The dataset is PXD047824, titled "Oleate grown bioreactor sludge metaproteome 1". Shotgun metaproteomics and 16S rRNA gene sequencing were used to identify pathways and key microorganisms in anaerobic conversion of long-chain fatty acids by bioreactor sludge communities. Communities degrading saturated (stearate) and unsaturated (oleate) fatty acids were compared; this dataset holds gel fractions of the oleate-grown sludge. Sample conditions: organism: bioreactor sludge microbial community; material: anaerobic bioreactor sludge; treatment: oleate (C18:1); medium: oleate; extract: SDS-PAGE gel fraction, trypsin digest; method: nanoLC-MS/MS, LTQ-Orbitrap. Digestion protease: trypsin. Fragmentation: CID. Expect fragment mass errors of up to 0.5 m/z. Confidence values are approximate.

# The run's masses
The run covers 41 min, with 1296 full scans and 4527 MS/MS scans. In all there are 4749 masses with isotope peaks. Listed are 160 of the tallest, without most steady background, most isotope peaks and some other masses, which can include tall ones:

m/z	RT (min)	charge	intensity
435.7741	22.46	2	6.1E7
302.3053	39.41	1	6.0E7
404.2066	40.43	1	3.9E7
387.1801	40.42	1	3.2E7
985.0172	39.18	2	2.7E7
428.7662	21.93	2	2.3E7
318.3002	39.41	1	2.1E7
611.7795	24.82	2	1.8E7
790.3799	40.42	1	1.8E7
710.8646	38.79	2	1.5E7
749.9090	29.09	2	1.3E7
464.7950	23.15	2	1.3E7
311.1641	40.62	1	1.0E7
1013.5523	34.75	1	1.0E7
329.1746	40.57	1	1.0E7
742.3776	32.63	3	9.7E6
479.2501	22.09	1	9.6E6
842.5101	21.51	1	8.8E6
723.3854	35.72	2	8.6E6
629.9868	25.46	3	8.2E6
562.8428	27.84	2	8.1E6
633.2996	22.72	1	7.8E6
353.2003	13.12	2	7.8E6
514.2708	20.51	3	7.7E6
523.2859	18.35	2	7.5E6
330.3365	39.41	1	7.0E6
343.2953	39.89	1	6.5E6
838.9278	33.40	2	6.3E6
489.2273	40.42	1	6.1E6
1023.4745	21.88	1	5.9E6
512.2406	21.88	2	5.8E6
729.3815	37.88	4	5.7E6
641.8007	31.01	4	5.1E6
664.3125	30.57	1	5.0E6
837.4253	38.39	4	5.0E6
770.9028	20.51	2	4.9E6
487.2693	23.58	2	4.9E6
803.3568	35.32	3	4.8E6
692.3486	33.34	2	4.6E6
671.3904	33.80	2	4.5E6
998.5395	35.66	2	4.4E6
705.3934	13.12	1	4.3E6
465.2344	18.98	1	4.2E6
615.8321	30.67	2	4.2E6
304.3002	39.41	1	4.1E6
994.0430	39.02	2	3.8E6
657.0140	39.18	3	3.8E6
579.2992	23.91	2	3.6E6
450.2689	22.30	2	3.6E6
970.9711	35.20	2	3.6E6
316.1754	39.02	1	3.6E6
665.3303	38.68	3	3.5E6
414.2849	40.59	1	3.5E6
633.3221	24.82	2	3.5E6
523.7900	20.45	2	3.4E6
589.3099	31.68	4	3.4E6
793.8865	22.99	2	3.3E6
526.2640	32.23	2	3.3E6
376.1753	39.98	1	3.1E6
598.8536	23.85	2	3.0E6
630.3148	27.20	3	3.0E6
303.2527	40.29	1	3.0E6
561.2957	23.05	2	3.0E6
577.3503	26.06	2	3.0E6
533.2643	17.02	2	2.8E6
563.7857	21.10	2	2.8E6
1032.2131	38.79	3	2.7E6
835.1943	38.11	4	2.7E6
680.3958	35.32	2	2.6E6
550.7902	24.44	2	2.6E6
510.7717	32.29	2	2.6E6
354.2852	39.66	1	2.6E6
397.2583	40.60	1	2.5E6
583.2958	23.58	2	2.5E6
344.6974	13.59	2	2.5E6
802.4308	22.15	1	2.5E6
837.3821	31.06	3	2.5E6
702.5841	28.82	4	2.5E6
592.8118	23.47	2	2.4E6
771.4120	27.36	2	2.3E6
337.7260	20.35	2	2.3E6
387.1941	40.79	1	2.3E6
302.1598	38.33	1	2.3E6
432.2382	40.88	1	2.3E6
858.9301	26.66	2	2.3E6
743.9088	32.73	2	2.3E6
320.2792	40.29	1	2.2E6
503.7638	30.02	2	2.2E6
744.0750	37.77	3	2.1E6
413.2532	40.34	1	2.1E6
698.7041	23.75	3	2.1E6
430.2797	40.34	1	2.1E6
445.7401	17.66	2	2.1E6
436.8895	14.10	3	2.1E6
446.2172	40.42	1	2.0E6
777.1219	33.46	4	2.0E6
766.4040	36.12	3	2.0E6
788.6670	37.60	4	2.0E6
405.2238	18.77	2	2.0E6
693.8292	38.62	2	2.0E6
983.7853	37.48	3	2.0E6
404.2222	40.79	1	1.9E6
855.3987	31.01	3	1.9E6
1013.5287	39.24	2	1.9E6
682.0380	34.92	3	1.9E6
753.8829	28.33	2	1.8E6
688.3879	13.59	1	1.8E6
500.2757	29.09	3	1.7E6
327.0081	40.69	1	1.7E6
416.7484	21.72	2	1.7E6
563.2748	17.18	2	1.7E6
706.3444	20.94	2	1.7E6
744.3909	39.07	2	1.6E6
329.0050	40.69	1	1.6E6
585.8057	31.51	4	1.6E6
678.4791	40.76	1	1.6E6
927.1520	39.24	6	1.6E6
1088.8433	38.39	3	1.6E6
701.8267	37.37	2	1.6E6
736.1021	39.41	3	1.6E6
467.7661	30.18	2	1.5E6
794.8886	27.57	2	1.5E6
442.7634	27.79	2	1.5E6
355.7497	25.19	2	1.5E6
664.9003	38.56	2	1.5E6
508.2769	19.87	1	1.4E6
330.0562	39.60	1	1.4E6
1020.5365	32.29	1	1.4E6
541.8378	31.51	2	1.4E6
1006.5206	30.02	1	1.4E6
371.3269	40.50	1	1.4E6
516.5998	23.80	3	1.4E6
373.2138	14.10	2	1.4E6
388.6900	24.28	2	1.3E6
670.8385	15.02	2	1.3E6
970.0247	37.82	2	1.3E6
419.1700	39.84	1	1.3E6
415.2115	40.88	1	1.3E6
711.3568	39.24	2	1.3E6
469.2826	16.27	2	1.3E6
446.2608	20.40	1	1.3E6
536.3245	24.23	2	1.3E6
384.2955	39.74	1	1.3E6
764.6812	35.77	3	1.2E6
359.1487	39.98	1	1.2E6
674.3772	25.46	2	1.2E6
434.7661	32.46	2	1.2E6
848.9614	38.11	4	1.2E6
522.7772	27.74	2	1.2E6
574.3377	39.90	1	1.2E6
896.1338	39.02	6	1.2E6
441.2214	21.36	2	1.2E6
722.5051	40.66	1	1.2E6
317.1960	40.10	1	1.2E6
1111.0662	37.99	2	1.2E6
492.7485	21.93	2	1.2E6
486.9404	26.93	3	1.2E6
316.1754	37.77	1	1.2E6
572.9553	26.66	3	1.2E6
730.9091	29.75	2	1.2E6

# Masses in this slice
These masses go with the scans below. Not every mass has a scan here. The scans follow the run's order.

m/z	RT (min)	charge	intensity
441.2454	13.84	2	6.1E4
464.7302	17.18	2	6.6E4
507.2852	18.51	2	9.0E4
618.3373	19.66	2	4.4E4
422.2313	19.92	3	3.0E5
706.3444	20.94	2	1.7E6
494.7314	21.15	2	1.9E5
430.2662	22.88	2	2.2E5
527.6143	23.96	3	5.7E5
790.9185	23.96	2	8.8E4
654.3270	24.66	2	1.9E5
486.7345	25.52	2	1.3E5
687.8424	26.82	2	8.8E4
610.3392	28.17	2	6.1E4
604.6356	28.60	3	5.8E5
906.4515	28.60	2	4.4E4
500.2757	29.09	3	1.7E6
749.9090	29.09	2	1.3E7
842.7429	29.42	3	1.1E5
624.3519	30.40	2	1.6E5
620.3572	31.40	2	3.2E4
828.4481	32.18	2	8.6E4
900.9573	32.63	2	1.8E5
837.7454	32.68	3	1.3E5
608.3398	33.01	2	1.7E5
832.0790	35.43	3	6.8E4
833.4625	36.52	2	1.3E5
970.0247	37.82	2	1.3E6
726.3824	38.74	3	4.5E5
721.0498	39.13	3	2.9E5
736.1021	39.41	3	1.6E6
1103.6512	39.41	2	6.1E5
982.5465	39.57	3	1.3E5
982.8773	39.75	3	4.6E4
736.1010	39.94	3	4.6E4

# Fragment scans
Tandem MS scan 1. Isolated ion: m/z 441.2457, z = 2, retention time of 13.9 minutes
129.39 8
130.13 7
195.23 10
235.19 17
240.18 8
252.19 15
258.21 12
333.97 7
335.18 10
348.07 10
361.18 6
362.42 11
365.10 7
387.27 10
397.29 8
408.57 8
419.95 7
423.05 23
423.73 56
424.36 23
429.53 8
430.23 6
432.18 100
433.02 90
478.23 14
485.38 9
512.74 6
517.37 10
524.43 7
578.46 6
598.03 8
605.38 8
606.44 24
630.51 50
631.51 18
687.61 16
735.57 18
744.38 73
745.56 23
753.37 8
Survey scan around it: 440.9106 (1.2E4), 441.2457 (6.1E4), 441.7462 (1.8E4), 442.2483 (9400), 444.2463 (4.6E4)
Matched peaks: {"y4": 517.37, "y5": 630.51, "y6": 744.38, "b2": 252.19, "b3": 365.10, "b4": 478.23, "b5": 606.44, "b6": 735.57, "y1-NH3": 130.13, "y2-H2O": 258.21, "y3-NH3": 387.27, "b2-NH3": 235.19, "b3-NH3": 348.07, "a5": 578.46, "precursor-H2O^2": 432.18, "y5 iso1": 631.51, "y6 iso1": 745.56}
Shortlist:
1. HNLLQEK (confidence 99%)

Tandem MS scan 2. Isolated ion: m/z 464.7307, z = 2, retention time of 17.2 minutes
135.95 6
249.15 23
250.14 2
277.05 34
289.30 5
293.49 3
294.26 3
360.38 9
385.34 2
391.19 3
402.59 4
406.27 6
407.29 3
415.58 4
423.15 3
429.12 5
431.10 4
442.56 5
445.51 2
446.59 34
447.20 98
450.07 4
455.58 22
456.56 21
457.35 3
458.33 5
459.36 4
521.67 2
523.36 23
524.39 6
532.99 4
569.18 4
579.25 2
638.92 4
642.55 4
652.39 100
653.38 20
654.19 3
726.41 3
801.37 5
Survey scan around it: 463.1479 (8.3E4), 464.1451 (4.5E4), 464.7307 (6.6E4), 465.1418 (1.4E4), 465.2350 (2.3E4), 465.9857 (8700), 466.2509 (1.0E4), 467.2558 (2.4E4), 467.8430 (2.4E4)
Matched peaks: {"y2": 289.30, "y3": 360.38, "y4": 523.36, "y5": 652.39, "b2": 277.05, "b3": 406.27, "a2": 249.15, "a6": 726.41, "precursor-H2O^2": 455.58, "y4 iso1": 524.39, "y5 iso1": 653.38}
Shortlist:
1. LYEYANR (confidence 95%)

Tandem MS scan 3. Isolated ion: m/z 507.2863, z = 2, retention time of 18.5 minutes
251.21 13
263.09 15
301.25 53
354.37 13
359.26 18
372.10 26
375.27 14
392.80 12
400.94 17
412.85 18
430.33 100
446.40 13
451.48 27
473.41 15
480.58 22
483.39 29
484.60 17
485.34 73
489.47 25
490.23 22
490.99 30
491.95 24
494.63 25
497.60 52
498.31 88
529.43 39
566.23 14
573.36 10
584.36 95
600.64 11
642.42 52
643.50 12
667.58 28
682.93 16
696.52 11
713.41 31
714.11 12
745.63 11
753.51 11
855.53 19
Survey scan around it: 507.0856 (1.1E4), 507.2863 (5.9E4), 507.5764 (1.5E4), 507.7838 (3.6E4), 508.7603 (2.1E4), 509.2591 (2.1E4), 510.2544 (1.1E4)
Matched peaks: {"y3": 301.25, "y4": 430.33, "y5": 529.43, "y6": 642.42, "y7": 713.41, "y8^2": 392.80, "y9": 855.53, "b5": 372.10, "b6": 485.34, "b7": 584.36, "precursor-H2O^2": 498.31, "y6 iso1": 643.50}
Shortlist:
1. SAAAAIVEPGK (confidence 99%)

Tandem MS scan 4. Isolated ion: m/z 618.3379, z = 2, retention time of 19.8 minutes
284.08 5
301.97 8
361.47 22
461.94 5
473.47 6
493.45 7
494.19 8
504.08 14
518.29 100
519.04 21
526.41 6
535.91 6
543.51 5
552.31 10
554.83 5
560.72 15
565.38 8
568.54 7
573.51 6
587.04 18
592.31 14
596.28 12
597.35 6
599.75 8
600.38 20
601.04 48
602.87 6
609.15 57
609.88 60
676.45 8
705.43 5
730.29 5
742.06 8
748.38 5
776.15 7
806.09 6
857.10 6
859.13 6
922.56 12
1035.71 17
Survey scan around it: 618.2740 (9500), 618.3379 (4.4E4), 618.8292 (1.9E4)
Matched peaks: {"y3": 361.47, "y8": 922.56, "y8^2": 461.94, "y9": 1035.71, "y9^2": 518.29, "b6": 676.45, "y5-NH3": 543.51, "precursor-H2O^2": 609.15}
Shortlist:
1. TVITNM(+15.99)AQTLK (confidence 85%)

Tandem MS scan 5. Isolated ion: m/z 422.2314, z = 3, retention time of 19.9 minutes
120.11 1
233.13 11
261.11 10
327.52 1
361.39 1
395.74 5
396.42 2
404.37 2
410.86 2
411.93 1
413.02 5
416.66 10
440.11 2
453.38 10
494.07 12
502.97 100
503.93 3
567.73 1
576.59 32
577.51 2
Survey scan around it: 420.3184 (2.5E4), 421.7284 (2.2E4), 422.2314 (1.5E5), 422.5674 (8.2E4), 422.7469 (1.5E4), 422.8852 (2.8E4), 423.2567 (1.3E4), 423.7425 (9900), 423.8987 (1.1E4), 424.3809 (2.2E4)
Matched peaks: {"y6^2": 395.74, "y7^2": 453.38, "y8^2": 502.97, "y9^2": 576.59, "b2": 261.11, "a2": 233.13, "y8-H2O^2 or y8-NH3^2": 494.07, "precursor-H2O^3": 416.66}
Shortlist:
1. IFVDHEHLVR (confidence 99%)

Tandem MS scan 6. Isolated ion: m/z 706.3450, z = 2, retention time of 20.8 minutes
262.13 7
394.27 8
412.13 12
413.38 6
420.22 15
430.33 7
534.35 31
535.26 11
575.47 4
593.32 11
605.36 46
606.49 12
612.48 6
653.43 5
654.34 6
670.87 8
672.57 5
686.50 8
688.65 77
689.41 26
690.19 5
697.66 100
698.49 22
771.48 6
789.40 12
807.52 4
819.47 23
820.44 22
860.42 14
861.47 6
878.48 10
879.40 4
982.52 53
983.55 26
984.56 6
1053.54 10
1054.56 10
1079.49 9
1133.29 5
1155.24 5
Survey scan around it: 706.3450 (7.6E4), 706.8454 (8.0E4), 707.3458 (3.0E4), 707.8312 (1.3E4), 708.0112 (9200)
Matched peaks: {"y2": 262.13, "y4": 420.22, "y5": 534.35, "y6": 605.36, "y8": 819.47, "y9": 982.52, "y10": 1053.54, "b5": 430.33, "b6": 593.32, "b8": 807.52, "b9": 878.48, "b11": 1079.49, "y7-H2O": 686.50, "y12-H2O^2": 612.48, "b5-H2O": 412.13, "b6-H2O": 575.47, "b8-H2O": 789.40, "b9-H2O": 860.42, "precursor-H2O^2": 697.66, "y5 iso1": 535.26, "y6 iso1": 606.49, "b9 iso1": 879.40, "y9 iso1": 983.55}
Shortlist:
1. IGSTAYDVANSASR (confidence 99%)

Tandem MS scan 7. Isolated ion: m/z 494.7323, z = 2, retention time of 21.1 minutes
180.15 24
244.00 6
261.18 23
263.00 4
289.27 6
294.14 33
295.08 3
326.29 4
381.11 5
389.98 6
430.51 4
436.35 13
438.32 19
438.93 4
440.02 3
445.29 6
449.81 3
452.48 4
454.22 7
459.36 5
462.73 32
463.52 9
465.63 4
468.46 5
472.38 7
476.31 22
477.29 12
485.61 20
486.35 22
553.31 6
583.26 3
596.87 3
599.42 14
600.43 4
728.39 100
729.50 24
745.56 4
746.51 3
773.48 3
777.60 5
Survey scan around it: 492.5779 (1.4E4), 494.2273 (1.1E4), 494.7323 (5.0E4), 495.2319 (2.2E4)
Matched peaks: {"y2": 289.27, "y3": 436.35, "y4": 599.42, "y5": 728.39, "y6^2": 438.32, "b2": 261.18, "b4": 553.31, "precursor-H2O^2": 485.61, "y4 iso1": 600.43, "y5 iso1": 729.50}
Shortlist:
1. LM(+15.99)EYFNR (confidence 99%)

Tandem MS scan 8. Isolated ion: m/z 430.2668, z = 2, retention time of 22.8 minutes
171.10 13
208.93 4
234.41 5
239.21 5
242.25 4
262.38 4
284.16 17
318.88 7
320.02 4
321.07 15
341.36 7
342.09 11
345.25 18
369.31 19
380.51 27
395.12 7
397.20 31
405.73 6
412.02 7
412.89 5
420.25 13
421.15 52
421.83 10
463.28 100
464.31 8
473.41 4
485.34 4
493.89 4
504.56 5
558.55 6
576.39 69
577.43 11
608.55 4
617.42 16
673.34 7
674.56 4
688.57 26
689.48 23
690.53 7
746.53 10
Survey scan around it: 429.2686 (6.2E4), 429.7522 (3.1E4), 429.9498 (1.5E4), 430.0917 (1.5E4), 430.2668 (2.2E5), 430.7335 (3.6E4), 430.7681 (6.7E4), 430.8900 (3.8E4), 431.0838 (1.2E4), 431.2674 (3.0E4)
Matched peaks: {"y5": 463.28, "y6": 576.39, "y7": 689.48, "y7^2": 345.25, "y8": 746.53, "b2": 171.10, "b3": 284.16, "b4": 397.20, "b7-H2O": 608.55, "a4": 369.31, "precursor-H2O^2": 421.15, "y5 iso1": 464.31, "y6 iso1": 577.43, "y7 iso1": 690.53}
Shortlist:
1. LGILGTASK (confidence 99%)

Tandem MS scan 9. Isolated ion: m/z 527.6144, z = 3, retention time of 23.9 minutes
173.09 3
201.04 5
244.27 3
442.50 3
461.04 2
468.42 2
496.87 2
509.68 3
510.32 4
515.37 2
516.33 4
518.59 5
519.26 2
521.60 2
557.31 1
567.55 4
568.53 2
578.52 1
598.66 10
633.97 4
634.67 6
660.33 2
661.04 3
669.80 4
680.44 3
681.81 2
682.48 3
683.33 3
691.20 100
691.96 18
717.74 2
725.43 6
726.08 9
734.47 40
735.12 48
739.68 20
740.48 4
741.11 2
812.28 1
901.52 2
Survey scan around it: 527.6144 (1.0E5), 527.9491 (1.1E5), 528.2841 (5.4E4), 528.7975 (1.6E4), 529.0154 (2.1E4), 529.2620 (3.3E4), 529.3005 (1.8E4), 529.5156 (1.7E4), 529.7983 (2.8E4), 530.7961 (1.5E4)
Matched peaks: {"y2": 244.27, "y5": 567.55, "y6": 680.44, "y11^2": 598.66, "y12^2": 633.97, "y13^2": 691.20, "y14^2": 734.47, "b2": 201.04, "b5": 515.37, "b9": 901.52, "b9-H2O^2": 442.50, "a2": 173.09, "y5 iso1": 568.53}
Shortlist:
1. ISNAEVESALVSHPK (confidence 99%)

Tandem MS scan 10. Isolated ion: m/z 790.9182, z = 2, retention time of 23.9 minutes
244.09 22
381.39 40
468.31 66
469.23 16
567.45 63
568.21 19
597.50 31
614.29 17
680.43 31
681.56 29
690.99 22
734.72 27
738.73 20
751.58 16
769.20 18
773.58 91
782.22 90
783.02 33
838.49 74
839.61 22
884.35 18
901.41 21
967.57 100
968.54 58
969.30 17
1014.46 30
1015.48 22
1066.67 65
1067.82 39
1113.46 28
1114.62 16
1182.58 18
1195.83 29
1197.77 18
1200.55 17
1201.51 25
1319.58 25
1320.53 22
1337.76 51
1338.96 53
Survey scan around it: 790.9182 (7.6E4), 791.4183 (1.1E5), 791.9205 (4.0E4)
The same neutral mass as scan 9, at another charge and at about the same time. Shared peaks include scan 9's b9, y2, y5, y6, y13^2 and y14^2.
Matched peaks: {"y2": 244.09, "y3": 381.39, "y4": 468.31, "y5": 567.45, "y6": 680.43, "y7": 751.58, "y8": 838.49, "y9": 967.57, "y10": 1066.67, "y11": 1195.83, "y13^2": 690.99, "y14^2": 734.72, "b6": 614.29, "b9": 901.41, "b10": 1014.46, "b11": 1113.46, "b12": 1200.55, "b13": 1337.76, "b9-NH3": 884.35, "b12-H2O": 1182.58, "b13-H2O": 1319.58, "precursor-H2O^2": 782.22, "y4 iso1": 469.23, "y8 iso1": 839.61, "y9 iso1": 968.54, "b10 iso1": 1015.48, "y10 iso1": 1067.82, "b11 iso1": 1114.62, "b13-H2O iso1": 1320.53, "b13 iso1": 1338.96}
Shortlist:
1. ISNAEVESALVSHPK (confidence 99%)

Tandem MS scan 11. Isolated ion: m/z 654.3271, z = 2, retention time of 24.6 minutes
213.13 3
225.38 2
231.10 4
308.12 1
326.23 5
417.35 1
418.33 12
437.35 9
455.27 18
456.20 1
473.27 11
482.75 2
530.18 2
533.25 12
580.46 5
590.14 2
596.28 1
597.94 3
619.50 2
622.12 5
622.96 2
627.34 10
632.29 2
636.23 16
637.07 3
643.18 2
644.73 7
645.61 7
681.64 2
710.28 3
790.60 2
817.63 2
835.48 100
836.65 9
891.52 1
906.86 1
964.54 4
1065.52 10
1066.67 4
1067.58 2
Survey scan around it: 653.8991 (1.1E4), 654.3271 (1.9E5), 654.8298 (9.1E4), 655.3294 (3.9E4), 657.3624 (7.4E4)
Matched peaks: {"y3": 417.35, "y4": 580.46, "y7": 835.48, "y7^2": 418.33, "y8": 964.54, "y9": 1065.52, "y9^2": 533.25, "y10^2": 590.14, "b4": 473.27, "b6": 627.34, "b8": 891.52, "b3-H2O": 326.23, "b4-H2O": 455.27, "b7-H2O": 710.28, "precursor-H2O^2": 645.61, "b4-H2O iso1": 456.20, "y7 iso1": 836.65, "y9 iso1": 1066.67}
Shortlist:
1. EITEPGTYEIR (confidence 99%)

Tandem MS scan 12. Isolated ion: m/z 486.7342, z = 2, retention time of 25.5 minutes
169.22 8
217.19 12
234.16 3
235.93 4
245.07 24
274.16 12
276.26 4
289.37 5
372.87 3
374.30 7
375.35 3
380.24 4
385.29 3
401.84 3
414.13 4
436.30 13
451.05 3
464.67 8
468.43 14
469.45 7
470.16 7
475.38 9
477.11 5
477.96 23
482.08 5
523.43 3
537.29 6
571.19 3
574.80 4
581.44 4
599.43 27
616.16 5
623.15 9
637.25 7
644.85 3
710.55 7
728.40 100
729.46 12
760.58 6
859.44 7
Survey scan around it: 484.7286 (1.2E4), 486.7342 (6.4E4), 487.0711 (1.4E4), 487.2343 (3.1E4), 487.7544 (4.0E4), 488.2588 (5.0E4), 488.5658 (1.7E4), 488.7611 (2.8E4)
Relative to scan 7, the neutral mass is about 16.00 Da lighter. Recurring here: that scan's y3, y4 and y5. Shifted by that mass: scan 7's b2 to 245.07, b4 to 537.29.
Matched peaks: {"y3": 436.30, "y4": 599.43, "y5": 728.40, "y6": 859.44, "b2": 245.07, "b3": 374.30, "b4": 537.29, "a2": 217.19, "precursor-H2O^2": 477.96, "y5 iso1": 729.46}
Shortlist:
1. LMEYFNR (confidence 99%)

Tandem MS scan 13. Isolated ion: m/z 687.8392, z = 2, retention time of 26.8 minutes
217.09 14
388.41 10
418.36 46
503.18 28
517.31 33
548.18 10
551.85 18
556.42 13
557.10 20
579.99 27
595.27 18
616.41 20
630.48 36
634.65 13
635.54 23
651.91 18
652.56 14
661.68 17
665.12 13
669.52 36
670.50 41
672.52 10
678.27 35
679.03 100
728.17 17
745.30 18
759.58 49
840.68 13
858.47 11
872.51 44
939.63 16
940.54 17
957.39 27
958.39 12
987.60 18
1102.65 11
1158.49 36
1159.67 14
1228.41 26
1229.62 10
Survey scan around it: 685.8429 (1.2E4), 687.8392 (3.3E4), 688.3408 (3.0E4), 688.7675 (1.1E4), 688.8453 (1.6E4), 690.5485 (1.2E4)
Matched peaks: {"y4": 418.36, "y5": 517.31, "y6": 630.48, "y7": 759.58, "y8": 872.51, "y9": 987.60, "y11": 1158.49, "y11^2": 579.99, "b2": 217.09, "b5": 503.18, "b6": 616.41, "b7": 745.30, "b8": 858.47, "b9": 957.39, "b12": 1228.41, "y12-H2O^2": 635.54, "b7-NH3": 728.17, "b9-NH3": 940.54, "precursor-H2O^2": 679.03, "b9 iso1": 958.39, "y11 iso1": 1159.67}
Shortlist:
1. SEGNDLELVEAAK (confidence 99%)

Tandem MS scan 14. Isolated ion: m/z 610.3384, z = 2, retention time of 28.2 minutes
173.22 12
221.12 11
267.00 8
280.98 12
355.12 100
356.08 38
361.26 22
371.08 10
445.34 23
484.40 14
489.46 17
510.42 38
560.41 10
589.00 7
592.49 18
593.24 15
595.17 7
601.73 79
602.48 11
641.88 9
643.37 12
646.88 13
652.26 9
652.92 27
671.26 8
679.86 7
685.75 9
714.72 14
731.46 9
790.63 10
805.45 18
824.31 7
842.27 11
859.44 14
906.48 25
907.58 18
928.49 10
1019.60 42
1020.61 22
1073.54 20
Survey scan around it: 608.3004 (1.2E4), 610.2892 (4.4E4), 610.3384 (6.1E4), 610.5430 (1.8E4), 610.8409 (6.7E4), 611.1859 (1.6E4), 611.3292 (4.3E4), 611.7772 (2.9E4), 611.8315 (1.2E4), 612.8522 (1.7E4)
Against scan 4, this peptide measures about 16.00 Da lighter. The peaks in common include scan 4's y3. Moved by the same mass, divided by the ion's charge: that scan's y8 to 906.48, y9 to 1019.60, y9^2 to 510.42.
Matched peaks: {"y3": 361.26, "y4": 489.46, "y5": 560.41, "y5^2": 280.98, "y7": 805.45, "y8": 906.48, "y9": 1019.60, "y9^2": 510.42, "b7": 731.46, "b8": 859.44, "b10": 1073.54, "b6-NH3": 643.37, "a2": 173.22, "precursor-H2O^2": 601.73, "y8 iso1": 907.58, "y9 iso1": 1020.61}
Shortlist:
1. TVITNMAQTLK (confidence 99%)

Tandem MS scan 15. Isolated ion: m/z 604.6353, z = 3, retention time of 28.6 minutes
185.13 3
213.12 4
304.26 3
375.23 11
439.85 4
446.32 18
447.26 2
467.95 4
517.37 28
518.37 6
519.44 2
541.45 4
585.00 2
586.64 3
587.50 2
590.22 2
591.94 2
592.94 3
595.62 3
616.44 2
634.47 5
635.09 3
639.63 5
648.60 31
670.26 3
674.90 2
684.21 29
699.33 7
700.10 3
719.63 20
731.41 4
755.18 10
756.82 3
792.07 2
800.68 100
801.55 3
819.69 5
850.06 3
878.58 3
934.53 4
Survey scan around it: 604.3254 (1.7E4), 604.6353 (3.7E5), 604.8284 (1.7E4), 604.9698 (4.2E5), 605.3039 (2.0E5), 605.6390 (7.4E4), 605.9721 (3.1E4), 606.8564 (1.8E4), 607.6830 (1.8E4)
Matched peaks: {"y2": 304.26, "y3": 375.23, "y4": 446.32, "y5": 517.37, "y6": 616.44, "y7": 731.41, "y8": 878.58, "y8^2": 439.85, "y13^2": 699.33, "y14^2": 756.82, "y15^2": 800.68, "y16^2": 850.06, "b2": 213.12, "b9": 934.53, "b9^2": 467.95, "b10^2": 541.45, "b12^2": 648.60, "b13^2": 684.21, "b14^2": 719.63, "b15^2": 755.18, "b13-H2O^2": 674.90, "a2": 185.13, "y4 iso1": 447.26, "y5 iso1": 518.37}
Shortlist:
1. IVSDPEHGVFDVAAAER (confidence 99%)

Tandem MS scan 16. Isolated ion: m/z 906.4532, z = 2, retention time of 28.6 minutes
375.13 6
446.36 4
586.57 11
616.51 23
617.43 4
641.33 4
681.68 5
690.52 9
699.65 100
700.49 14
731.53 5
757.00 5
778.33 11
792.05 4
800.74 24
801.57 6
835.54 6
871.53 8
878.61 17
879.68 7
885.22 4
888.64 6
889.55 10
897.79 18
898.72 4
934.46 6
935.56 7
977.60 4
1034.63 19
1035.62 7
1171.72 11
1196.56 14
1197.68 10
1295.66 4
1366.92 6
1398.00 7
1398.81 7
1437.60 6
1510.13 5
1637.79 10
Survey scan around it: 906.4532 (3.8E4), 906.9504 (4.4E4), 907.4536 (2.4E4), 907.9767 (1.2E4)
The same neutral mass as scan 15, at another charge and at about the same time. Shared peaks include that scan's y3, y4, y6, y7, y8, y13^2, y14^2 and y15^2.
Matched peaks: {"y3": 375.13, "y4": 446.36, "y6": 616.51, "y7": 731.53, "y8": 878.61, "y9": 977.60, "y10": 1034.63, "y11": 1171.72, "y11^2": 586.57, "y13^2": 699.65, "y14^2": 757.00, "y15^2": 800.74, "b6": 641.33, "b7": 778.33, "b8": 835.54, "b9": 934.46, "b11": 1196.56, "b12": 1295.66, "b13": 1366.92, "b14": 1437.60, "b16": 1637.79, "y13-H2O^2": 690.52, "precursor-H2O^2": 897.79, "y6 iso1": 617.43, "y8 iso1": 879.68, "y10 iso1": 1035.62, "b11 iso1": 1197.68}
Shortlist:
1. IVSDPEHGVFDVAAAER (confidence 99%)

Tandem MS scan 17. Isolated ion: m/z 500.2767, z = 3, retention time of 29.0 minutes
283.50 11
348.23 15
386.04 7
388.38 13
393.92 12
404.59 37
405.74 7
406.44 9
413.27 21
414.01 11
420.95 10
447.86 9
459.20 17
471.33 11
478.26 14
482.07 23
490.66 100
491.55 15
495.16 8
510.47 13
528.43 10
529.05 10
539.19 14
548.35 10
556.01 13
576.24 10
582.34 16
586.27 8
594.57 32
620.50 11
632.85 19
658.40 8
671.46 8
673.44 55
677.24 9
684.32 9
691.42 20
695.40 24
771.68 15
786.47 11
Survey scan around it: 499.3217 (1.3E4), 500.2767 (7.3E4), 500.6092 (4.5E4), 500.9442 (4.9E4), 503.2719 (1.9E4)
Matched peaks: {"y6": 576.24, "y7": 691.42, "y9^2": 459.20, "y10^2": 495.16, "b7": 582.34, "b8": 695.40, "b8^2": 348.23, "b12^2": 548.35, "b15^2": 677.24, "y7-H2O": 673.44, "b9^2 or y4": 404.59}
Shortlist:
1. IGAPATAIIDTAGAEK (confidence 90%)

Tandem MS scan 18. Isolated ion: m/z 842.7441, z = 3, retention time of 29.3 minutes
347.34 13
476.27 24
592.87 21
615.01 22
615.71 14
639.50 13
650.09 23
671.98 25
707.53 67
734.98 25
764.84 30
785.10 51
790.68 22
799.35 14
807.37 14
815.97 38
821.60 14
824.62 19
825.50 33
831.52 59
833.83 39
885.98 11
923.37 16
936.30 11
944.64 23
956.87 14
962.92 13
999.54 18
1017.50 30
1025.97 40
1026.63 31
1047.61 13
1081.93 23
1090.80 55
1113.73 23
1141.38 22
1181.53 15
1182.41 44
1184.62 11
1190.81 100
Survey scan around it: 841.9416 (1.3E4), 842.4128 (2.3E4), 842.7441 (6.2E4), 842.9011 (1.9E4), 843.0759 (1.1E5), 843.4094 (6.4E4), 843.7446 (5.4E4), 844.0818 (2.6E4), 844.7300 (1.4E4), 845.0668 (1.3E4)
Matched peaks: {"y3": 347.34, "y4": 476.27, "y5": 639.50, "y8": 999.54, "y9": 1113.73, "y10": 1184.62, "y10^2": 592.87, "y11^2": 650.09, "y13^2": 734.98, "y14^2": 799.35, "b11^2": 615.01, "b12^2": 671.98, "b13^2": 707.53, "b14^2": 764.84, "b15^2": 821.60, "b17^2": 944.64, "b18^2": 1025.97, "b19^2": 1090.80, "b20^2": 1141.38, "b21^2": 1190.81, "b16-H2O^2": 885.98, "b21-H2O^2": 1181.53}
Shortlist:
1. HQLLGM(+15.99)AYQGLNANNM(+15.99)VYETVK (confidence 98%)

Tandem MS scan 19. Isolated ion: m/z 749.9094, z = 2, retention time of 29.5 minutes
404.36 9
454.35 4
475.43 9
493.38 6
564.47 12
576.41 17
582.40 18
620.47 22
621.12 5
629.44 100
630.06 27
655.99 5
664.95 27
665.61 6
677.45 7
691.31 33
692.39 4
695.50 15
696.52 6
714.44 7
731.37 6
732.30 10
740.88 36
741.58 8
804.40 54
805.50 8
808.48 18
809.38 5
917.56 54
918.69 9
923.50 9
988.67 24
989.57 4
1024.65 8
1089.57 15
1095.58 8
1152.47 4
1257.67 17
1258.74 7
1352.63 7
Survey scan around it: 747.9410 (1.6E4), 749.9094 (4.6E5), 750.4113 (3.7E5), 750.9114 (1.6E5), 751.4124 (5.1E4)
The same neutral mass as scan 17, at another charge. Shared peaks include scan 17's b7, b8, y6 and y7.
Matched peaks: {"y4": 404.36, "y5": 475.43, "y6": 576.41, "y7": 691.31, "y8": 804.40, "y9": 917.56, "y10": 988.67, "y11": 1089.57, "y13": 1257.67, "y13^2": 629.44, "y14^2": 664.95, "b7": 582.40, "b8": 695.50, "b9": 808.48, "b10": 923.50, "b11": 1024.65, "b12": 1095.58, "b13": 1152.47, "b15": 1352.63, "y13-H2O^2": 620.47, "y14-H2O^2": 655.99, "b6-H2O": 493.38, "b7-H2O": 564.47, "b8-H2O": 677.45, "precursor-H2O^2": 740.88, "y7 iso1": 692.39, "b8 iso1": 696.52, "y8 iso1": 805.50, "b9 iso1": 809.38, "y9 iso1": 918.69, "y10 iso1": 989.57, "y13 iso1": 1258.74}
Shortlist:
1. IGAPATAIIDTAGAEK (confidence 99%)

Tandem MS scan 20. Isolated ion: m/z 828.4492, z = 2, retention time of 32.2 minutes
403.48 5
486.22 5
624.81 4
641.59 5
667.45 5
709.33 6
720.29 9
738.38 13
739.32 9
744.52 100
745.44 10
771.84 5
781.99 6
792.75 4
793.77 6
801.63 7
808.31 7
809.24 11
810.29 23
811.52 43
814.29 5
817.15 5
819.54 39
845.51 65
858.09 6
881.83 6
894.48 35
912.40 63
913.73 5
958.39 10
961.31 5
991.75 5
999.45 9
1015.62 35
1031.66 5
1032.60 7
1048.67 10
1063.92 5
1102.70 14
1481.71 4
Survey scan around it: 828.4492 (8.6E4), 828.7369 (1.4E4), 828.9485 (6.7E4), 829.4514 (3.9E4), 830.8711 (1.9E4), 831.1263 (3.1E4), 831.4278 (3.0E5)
Matched peaks: {"y3": 403.48, "y6": 744.52, "y7": 845.51, "y8": 958.39, "y9": 1015.62, "y10": 1102.70, "b6": 641.59, "b8": 811.52, "b9": 912.40, "b14": 1481.71, "b8-H2O": 793.77, "b10-H2O": 991.75, "precursor-H2O^2": 819.54, "y6 iso1": 745.44}
Shortlist:
1. IVVLESGLTPDEEVR (confidence 99%)

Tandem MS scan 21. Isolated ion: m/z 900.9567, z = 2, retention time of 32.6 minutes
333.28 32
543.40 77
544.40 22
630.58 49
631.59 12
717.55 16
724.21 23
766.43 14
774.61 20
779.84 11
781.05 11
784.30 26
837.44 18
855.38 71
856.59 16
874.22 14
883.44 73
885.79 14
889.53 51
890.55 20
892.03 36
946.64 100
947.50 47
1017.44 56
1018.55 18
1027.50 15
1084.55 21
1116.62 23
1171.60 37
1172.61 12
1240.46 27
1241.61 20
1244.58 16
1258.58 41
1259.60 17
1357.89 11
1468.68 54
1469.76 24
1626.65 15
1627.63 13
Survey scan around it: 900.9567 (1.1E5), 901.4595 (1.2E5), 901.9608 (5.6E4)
Matched peaks: {"y3": 333.28, "y5": 543.40, "y6": 630.58, "y7": 717.55, "y8": 774.61, "y9": 889.53, "y10": 946.64, "y11": 1017.44, "y12": 1116.62, "y13": 1244.58, "y14": 1357.89, "y16^2": 779.84, "b8": 784.30, "b9": 855.38, "b11": 1027.50, "b12": 1084.55, "b13": 1171.60, "b14": 1258.58, "b16": 1468.68, "b18": 1626.65, "b8-H2O": 766.43, "b9-H2O": 837.44, "b14-H2O": 1240.46, "precursor-H2O^2": 892.03, "y5 iso1": 544.40, "y6 iso1": 631.59, "y9 iso1": 890.55, "y10 iso1": 947.50, "y11 iso1": 1018.55, "b13 iso1": 1172.61, "b14 iso1": 1259.60, "b16 iso1": 1469.76, "b18 iso1": 1627.63}
Shortlist:
1. DGALSIQVAGDGSSPISAR (confidence 99%)

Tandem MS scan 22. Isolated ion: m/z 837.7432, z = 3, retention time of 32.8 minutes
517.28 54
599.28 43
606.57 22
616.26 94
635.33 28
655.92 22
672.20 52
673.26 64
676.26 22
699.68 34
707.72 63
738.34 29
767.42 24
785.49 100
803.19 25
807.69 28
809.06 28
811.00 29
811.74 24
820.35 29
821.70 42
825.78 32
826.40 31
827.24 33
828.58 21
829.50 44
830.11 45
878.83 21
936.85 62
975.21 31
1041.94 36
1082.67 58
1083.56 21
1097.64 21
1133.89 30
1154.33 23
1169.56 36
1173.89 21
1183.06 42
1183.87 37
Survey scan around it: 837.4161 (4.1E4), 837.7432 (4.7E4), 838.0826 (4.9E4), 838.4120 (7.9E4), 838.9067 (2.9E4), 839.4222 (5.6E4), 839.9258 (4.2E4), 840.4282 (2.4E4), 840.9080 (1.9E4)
Matched peaks: {"y6": 738.34, "y9": 1097.64, "b7": 767.42, "b12^2": 672.20, "b13^2": 707.72, "b15^2": 821.70, "b17^2": 936.85, "b20^2": 1133.89, "b21^2": 1183.06}
Shortlist:
1. HQLLGM(+15.99)AYQGLN(+0.98)ANNMVYETVK (confidence 20%)
2. HQLLGM(+15.99)AYQ(+0.98)GLNANNMVYETVK (confidence 15%)
3. HQLLGM(+15.99)AYQGLNANN(+0.98)MVYETVK (confidence 10%)
4. HQLLGM(+15.99)AYQGLNAN(+0.98)NMVYETVK (confidence 10%)
Positional isomers that this scan does not fully resolve.

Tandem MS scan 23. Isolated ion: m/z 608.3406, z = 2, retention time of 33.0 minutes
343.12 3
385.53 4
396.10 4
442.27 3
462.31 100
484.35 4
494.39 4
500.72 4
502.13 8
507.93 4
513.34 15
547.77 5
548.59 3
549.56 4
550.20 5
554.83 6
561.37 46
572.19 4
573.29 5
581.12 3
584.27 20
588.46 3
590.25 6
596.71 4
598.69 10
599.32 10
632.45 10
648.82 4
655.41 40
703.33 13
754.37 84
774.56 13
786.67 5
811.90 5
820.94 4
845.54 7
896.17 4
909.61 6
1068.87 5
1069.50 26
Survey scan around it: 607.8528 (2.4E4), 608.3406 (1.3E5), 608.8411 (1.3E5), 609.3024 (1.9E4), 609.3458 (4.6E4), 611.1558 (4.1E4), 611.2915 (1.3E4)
Matched peaks: {"y4": 462.31, "y5": 561.37, "y6": 632.45, "y7": 703.33, "y8": 774.56, "y9": 845.54, "y11^2": 494.39, "b5": 442.27, "b6": 513.34, "b7": 584.27, "b8": 655.41, "b9": 754.37, "b12": 1069.50, "precursor-H2O^2": 599.32}
Shortlist:
1. DIAAAAAAVPAFK (confidence 99%)

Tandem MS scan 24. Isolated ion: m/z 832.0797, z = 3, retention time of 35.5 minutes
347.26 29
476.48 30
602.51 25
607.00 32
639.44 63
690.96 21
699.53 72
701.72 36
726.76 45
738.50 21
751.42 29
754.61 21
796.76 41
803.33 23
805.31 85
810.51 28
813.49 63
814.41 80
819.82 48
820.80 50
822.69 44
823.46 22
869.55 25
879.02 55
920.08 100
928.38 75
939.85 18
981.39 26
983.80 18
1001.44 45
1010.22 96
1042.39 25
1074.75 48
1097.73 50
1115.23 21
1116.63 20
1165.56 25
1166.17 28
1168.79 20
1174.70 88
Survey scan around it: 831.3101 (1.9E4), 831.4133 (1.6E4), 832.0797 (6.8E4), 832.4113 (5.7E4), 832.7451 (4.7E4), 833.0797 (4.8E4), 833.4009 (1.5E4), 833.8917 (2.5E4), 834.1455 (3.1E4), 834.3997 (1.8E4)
Against scan 18, the neutral mass is about 31.99 Da lighter. Recurring here: that scan's y3, y4 and y5. Shifted by that mass, divided by the ion's charge: scan 18's b17^2 to 928.38, b18^2 to 1010.22, b19^2 to 1074.75, b21^2 to 1174.70.
Matched peaks: {"y3": 347.26, "y4": 476.48, "y5": 639.44, "y6": 738.50, "y7": 869.55, "y8": 983.80, "y9": 1097.73, "y10": 1168.79, "y13^2": 726.76, "y20^2": 1115.23, "b7": 751.42, "b9": 1042.39, "b11^2": 607.00, "b13^2": 699.53, "b15^2": 813.49, "b16^2": 879.02, "b17^2": 928.38, "b18^2": 1010.22, "b19^2": 1074.75, "b21^2": 1174.70, "b21-H2O^2": 1165.56}
Shortlist:
1. HQLLGMAYQGLNANNMVYETVK (confidence 99%)

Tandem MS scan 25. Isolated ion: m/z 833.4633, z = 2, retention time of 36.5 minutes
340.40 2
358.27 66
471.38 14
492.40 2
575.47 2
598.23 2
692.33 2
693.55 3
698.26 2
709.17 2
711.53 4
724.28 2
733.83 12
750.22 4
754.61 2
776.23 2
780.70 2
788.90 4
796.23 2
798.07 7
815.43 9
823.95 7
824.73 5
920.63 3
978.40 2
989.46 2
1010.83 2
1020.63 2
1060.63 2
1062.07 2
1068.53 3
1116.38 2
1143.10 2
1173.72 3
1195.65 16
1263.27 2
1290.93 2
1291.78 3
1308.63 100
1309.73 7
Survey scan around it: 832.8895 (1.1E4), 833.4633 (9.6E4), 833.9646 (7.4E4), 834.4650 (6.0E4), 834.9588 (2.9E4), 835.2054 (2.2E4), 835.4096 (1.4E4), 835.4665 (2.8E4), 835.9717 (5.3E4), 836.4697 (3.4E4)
Matched peaks: {"y4": 358.27, "y5": 471.38, "y10": 1068.53, "y16^2": 798.07, "b8": 711.53, "b12": 1195.65, "b13": 1308.63, "y16-H2O^2": 788.90, "b8-H2O": 693.55}
Shortlist:
1. AGIDAAVIQENLIPGGK (confidence 90%)

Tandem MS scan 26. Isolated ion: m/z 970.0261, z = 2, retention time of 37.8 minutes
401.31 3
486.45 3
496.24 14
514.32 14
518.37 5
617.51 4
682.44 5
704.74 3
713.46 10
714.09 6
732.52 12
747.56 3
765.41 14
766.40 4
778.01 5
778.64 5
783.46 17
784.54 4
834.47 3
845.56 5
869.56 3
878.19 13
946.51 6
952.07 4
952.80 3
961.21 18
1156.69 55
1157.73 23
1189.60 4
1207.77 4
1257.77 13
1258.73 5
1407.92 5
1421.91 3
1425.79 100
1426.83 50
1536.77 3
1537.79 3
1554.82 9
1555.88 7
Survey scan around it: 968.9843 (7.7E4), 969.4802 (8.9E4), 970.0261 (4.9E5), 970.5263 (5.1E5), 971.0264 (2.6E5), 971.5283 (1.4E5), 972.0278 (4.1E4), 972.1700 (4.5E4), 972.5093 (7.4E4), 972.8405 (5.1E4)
Matched peaks: {"y4": 518.37, "y5": 617.51, "y6": 732.52, "y7": 845.56, "y8": 946.51, "y10": 1156.69, "y11": 1257.77, "y13": 1425.79, "y13^2": 713.46, "y14": 1554.82, "y14^2": 778.01, "y15^2": 834.47, "y16^2": 878.19, "b5": 514.32, "b7": 682.44, "b8": 783.46, "b12": 1207.77, "b14": 1421.91, "y13-H2O": 1407.92, "b5-H2O": 496.24, "b8-H2O": 765.41, "b12-H2O": 1189.60, "a5": 486.45, "precursor-H2O^2": 961.21, "b8-H2O iso1": 766.40, "b8 iso1": 784.54, "y10 iso1": 1157.73, "y11 iso1": 1258.73, "y13 iso1": 1426.83, "y14 iso1": 1555.88}
Shortlist:
1. IASIEPATPLTLDVDEVR (confidence 99%)

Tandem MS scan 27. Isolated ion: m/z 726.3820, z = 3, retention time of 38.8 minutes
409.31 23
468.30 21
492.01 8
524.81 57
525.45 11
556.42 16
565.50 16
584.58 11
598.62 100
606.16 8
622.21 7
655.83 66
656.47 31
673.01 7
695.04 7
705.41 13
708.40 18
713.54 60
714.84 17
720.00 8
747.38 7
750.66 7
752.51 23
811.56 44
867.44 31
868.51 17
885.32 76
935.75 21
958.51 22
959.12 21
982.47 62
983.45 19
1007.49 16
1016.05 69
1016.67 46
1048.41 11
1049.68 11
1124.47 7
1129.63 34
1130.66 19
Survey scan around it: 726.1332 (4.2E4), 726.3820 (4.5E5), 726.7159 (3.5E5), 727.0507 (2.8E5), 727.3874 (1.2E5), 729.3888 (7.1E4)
Matched peaks: {"y3": 409.31, "y4": 556.42, "y6": 752.51, "y7": 867.44, "y8": 982.47, "y8^2": 492.01, "y9": 1129.63, "y9^2": 565.50, "y10^2": 622.21, "y13^2": 750.66, "b9": 935.75, "b9^2": 468.30, "b10^2": 524.81, "b11^2": 598.62, "b12^2": 655.83, "b13^2": 713.54, "b15^2": 811.56, "b16^2": 885.32, "b17^2": 958.51, "b18^2": 1016.05, "y7 iso1": 868.51, "y8 iso1": 983.45, "y9 iso1": 1130.66}
Shortlist:
1. RPLLVVGAELFDDPVM(+15.99)FDK (confidence 99%)

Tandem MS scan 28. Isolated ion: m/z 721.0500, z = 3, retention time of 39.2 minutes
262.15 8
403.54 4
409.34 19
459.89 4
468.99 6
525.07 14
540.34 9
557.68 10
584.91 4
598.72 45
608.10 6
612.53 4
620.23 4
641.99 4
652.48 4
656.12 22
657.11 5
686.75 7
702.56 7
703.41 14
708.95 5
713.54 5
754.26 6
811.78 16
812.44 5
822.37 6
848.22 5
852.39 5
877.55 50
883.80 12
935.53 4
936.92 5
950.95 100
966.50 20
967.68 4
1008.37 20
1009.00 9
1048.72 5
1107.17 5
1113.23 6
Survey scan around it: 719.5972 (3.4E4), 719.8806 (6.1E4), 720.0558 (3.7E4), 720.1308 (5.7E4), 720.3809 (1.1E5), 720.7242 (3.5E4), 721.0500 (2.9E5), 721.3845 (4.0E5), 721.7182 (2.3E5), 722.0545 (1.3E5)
Compared with scan 27, this peptide measures about 16.00 Da lighter. Recurring here: scan 27's b9, b10^2, b11^2, b12^2, b13^2, b15^2 and y3. Moved by the same mass, divided by the ion's charge: scan 27's b17^2 to 950.95, b18^2 to 1008.37, y4 to 540.34, y8 to 966.50, y9^2 to 557.68.
Matched peaks: {"y2": 262.15, "y3": 409.34, "y4": 540.34, "y8": 966.50, "y9^2": 557.68, "b9": 935.53, "b10": 1048.72, "b10^2": 525.07, "b11^2": 598.72, "b12^2": 656.12, "b13^2": 713.54, "b15^2": 811.78, "b17^2": 950.95, "b18^2": 1008.37, "y8 iso1": 967.68}
Shortlist:
1. RPLLVVGAELFDDPVMFDK (confidence 99%)

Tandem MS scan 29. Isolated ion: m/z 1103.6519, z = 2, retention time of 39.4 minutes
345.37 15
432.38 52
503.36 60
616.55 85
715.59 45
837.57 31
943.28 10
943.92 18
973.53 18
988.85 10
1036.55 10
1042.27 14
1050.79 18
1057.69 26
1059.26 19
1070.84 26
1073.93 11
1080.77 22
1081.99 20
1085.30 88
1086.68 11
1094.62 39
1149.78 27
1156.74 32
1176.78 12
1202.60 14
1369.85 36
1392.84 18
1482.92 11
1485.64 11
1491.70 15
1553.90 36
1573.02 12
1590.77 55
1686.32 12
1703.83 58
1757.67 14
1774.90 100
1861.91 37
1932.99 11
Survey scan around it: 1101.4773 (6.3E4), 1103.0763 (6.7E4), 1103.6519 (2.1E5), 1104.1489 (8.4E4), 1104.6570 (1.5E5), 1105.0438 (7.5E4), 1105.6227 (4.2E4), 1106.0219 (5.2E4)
Matched peaks: {"y3": 345.37, "y4": 432.38, "y5": 503.36, "y6": 616.55, "y7": 715.59, "y9": 943.92, "y10": 1057.69, "y11": 1156.74, "y13": 1369.85, "y14": 1482.92, "y15": 1553.90, "b9": 837.57, "b11": 1050.79, "b12": 1149.78, "b14": 1392.84, "b15": 1491.70, "b16": 1590.77, "b17": 1703.83, "b18": 1774.90, "b19": 1861.91, "b20": 1932.99, "y21-H2O^2": 1059.26, "b16-H2O": 1573.02, "precursor-H2O^2": 1094.62}
Shortlist:
1. ALGAQVIALNVVNEVVIASAVR (confidence 99%)

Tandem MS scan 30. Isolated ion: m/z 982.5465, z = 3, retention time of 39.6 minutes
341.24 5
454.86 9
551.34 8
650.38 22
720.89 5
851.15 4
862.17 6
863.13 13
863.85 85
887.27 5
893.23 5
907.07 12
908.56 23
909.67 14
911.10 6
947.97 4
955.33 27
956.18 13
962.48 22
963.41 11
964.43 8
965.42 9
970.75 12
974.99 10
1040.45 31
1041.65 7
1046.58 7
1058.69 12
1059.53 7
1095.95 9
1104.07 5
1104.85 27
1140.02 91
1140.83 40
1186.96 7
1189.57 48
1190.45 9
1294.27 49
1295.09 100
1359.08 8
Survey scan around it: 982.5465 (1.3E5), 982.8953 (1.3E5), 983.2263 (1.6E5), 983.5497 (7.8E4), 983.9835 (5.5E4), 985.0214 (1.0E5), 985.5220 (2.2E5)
Matched peaks: {"y8": 908.56, "y8^2": 454.86, "y17^2": 955.33, "y19^2": 1040.45, "y20^2": 1104.07, "y21^2": 1140.02, "y22^2": 1189.57, "y24^2": 1294.27, "y24^3": 863.13, "b22^2": 1104.85, "b25^2": 1295.09, "b4-H2O": 341.24, "b6-H2O": 551.34, "b10-H2O or b19^2": 962.48, "y18-H2O^2 or y18-NH3^2": 974.99, "y8 iso1": 909.67}
Shortlist:
1. ETGAPLVAQLGPGILTQIYDGIQRPLPK (confidence 90%)

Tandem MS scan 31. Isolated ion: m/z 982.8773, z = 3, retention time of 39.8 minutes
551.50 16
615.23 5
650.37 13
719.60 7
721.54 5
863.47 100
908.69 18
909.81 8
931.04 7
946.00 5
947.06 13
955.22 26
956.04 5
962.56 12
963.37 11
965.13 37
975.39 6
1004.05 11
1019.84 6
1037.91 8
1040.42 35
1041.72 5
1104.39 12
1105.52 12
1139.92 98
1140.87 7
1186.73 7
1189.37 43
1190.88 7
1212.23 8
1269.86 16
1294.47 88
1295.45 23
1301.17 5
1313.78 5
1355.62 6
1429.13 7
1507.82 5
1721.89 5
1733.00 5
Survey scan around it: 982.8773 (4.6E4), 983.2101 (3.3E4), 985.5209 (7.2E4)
Matched peaks: {"y8": 908.69, "y10": 1186.73, "y17^2": 955.22, "y19^2": 1040.42, "y20^2": 1104.39, "y21^2": 1139.92, "y22^2": 1189.37, "y24^2": 1294.47, "y24^3": 863.47, "b6-H2O": 551.50, "y8 iso1": 909.81}
Shortlist:
1. ETGAPLVAQLGPGILTQIYDGIQRPLPK with an M+1 precursor (confidence 50%)
2. ETGAPLVAQLGPGILTQ(+0.98)IYDGIQRPLPK (confidence 20%)
3. ETGAPLVAQ(+0.98)LGPGILTQIYDGIQRPLPK (confidence 15%)

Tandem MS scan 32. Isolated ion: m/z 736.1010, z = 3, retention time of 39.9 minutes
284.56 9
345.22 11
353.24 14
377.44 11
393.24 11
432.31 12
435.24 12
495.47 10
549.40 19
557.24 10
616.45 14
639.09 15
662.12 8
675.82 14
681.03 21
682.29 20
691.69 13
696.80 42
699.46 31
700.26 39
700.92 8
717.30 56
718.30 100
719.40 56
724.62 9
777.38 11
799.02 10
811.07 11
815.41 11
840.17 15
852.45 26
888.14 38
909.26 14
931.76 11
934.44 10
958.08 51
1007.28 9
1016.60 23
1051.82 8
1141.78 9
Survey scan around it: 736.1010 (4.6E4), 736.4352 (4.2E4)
The same neutral mass as scan 29, in a different charge state. The peaks in common include scan 29's y3, y4 and y6.
Matched peaks: {"y3": 345.22, "y4": 432.31, "y6": 616.45, "y15^2": 777.38, "b8": 724.62, "b14^2": 696.80, "b17^2": 852.45, "b18^2": 888.14, "b19^2": 931.76, "b21^2": 1016.60, "b10-NH3": 934.44, "b20-H2O^2": 958.08}
Shortlist:
1. ALGAQVIALNVVNEVVIASAVR (confidence 60%)

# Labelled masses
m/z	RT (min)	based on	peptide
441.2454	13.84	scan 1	HNLLQEK
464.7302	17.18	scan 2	LYEYANR
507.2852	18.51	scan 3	SAAAAIVEPGK
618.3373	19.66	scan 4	TVITNM(+15.99)AQTLK
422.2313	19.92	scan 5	IFVDHEHLVR
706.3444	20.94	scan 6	IGSTAYDVANSASR
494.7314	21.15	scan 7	LM(+15.99)EYFNR
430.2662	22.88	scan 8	LGILGTASK
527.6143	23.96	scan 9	ISNAEVESALVSHPK
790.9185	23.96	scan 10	ISNAEVESALVSHPK
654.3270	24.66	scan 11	EITEPGTYEIR
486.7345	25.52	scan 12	LMEYFNR
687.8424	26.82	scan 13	SEGNDLELVEAAK
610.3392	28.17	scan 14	TVITNMAQTLK
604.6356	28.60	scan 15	IVSDPEHGVFDVAAAER
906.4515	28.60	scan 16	IVSDPEHGVFDVAAAER
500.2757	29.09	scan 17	IGAPATAIIDTAGAEK
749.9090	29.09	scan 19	IGAPATAIIDTAGAEK
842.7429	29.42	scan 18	HQLLGM(+15.99)AYQGLNANNM(+15.99)VYETVK
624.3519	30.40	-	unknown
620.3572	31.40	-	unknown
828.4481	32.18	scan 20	IVVLESGLTPDEEVR
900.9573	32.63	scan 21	DGALSIQVAGDGSSPISAR
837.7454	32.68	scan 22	HQLLGM(+15.99)AYQGLN(+0.98)ANNMVYETVK (only a guess)
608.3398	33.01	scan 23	DIAAAAAAVPAFK
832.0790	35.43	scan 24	HQLLGMAYQGLNANNMVYETVK
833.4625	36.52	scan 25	AGIDAAVIQENLIPGGK
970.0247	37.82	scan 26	IASIEPATPLTLDVDEVR
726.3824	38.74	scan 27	RPLLVVGAELFDDPVM(+15.99)FDK
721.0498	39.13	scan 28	RPLLVVGAELFDDPVMFDK
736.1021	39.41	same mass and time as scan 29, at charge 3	ALGAQVIALNVVNEVVIASAVR
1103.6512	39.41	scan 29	ALGAQVIALNVVNEVVIASAVR
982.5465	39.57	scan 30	ETGAPLVAQLGPGILTQIYDGIQRPLPK
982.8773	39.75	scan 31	ETGAPLVAQLGPGILTQIYDGIQRPLPK with an M+1 precursor (modification uncertain)
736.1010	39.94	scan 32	ALGAQVIALNVVNEVVIASAVR (uncertain)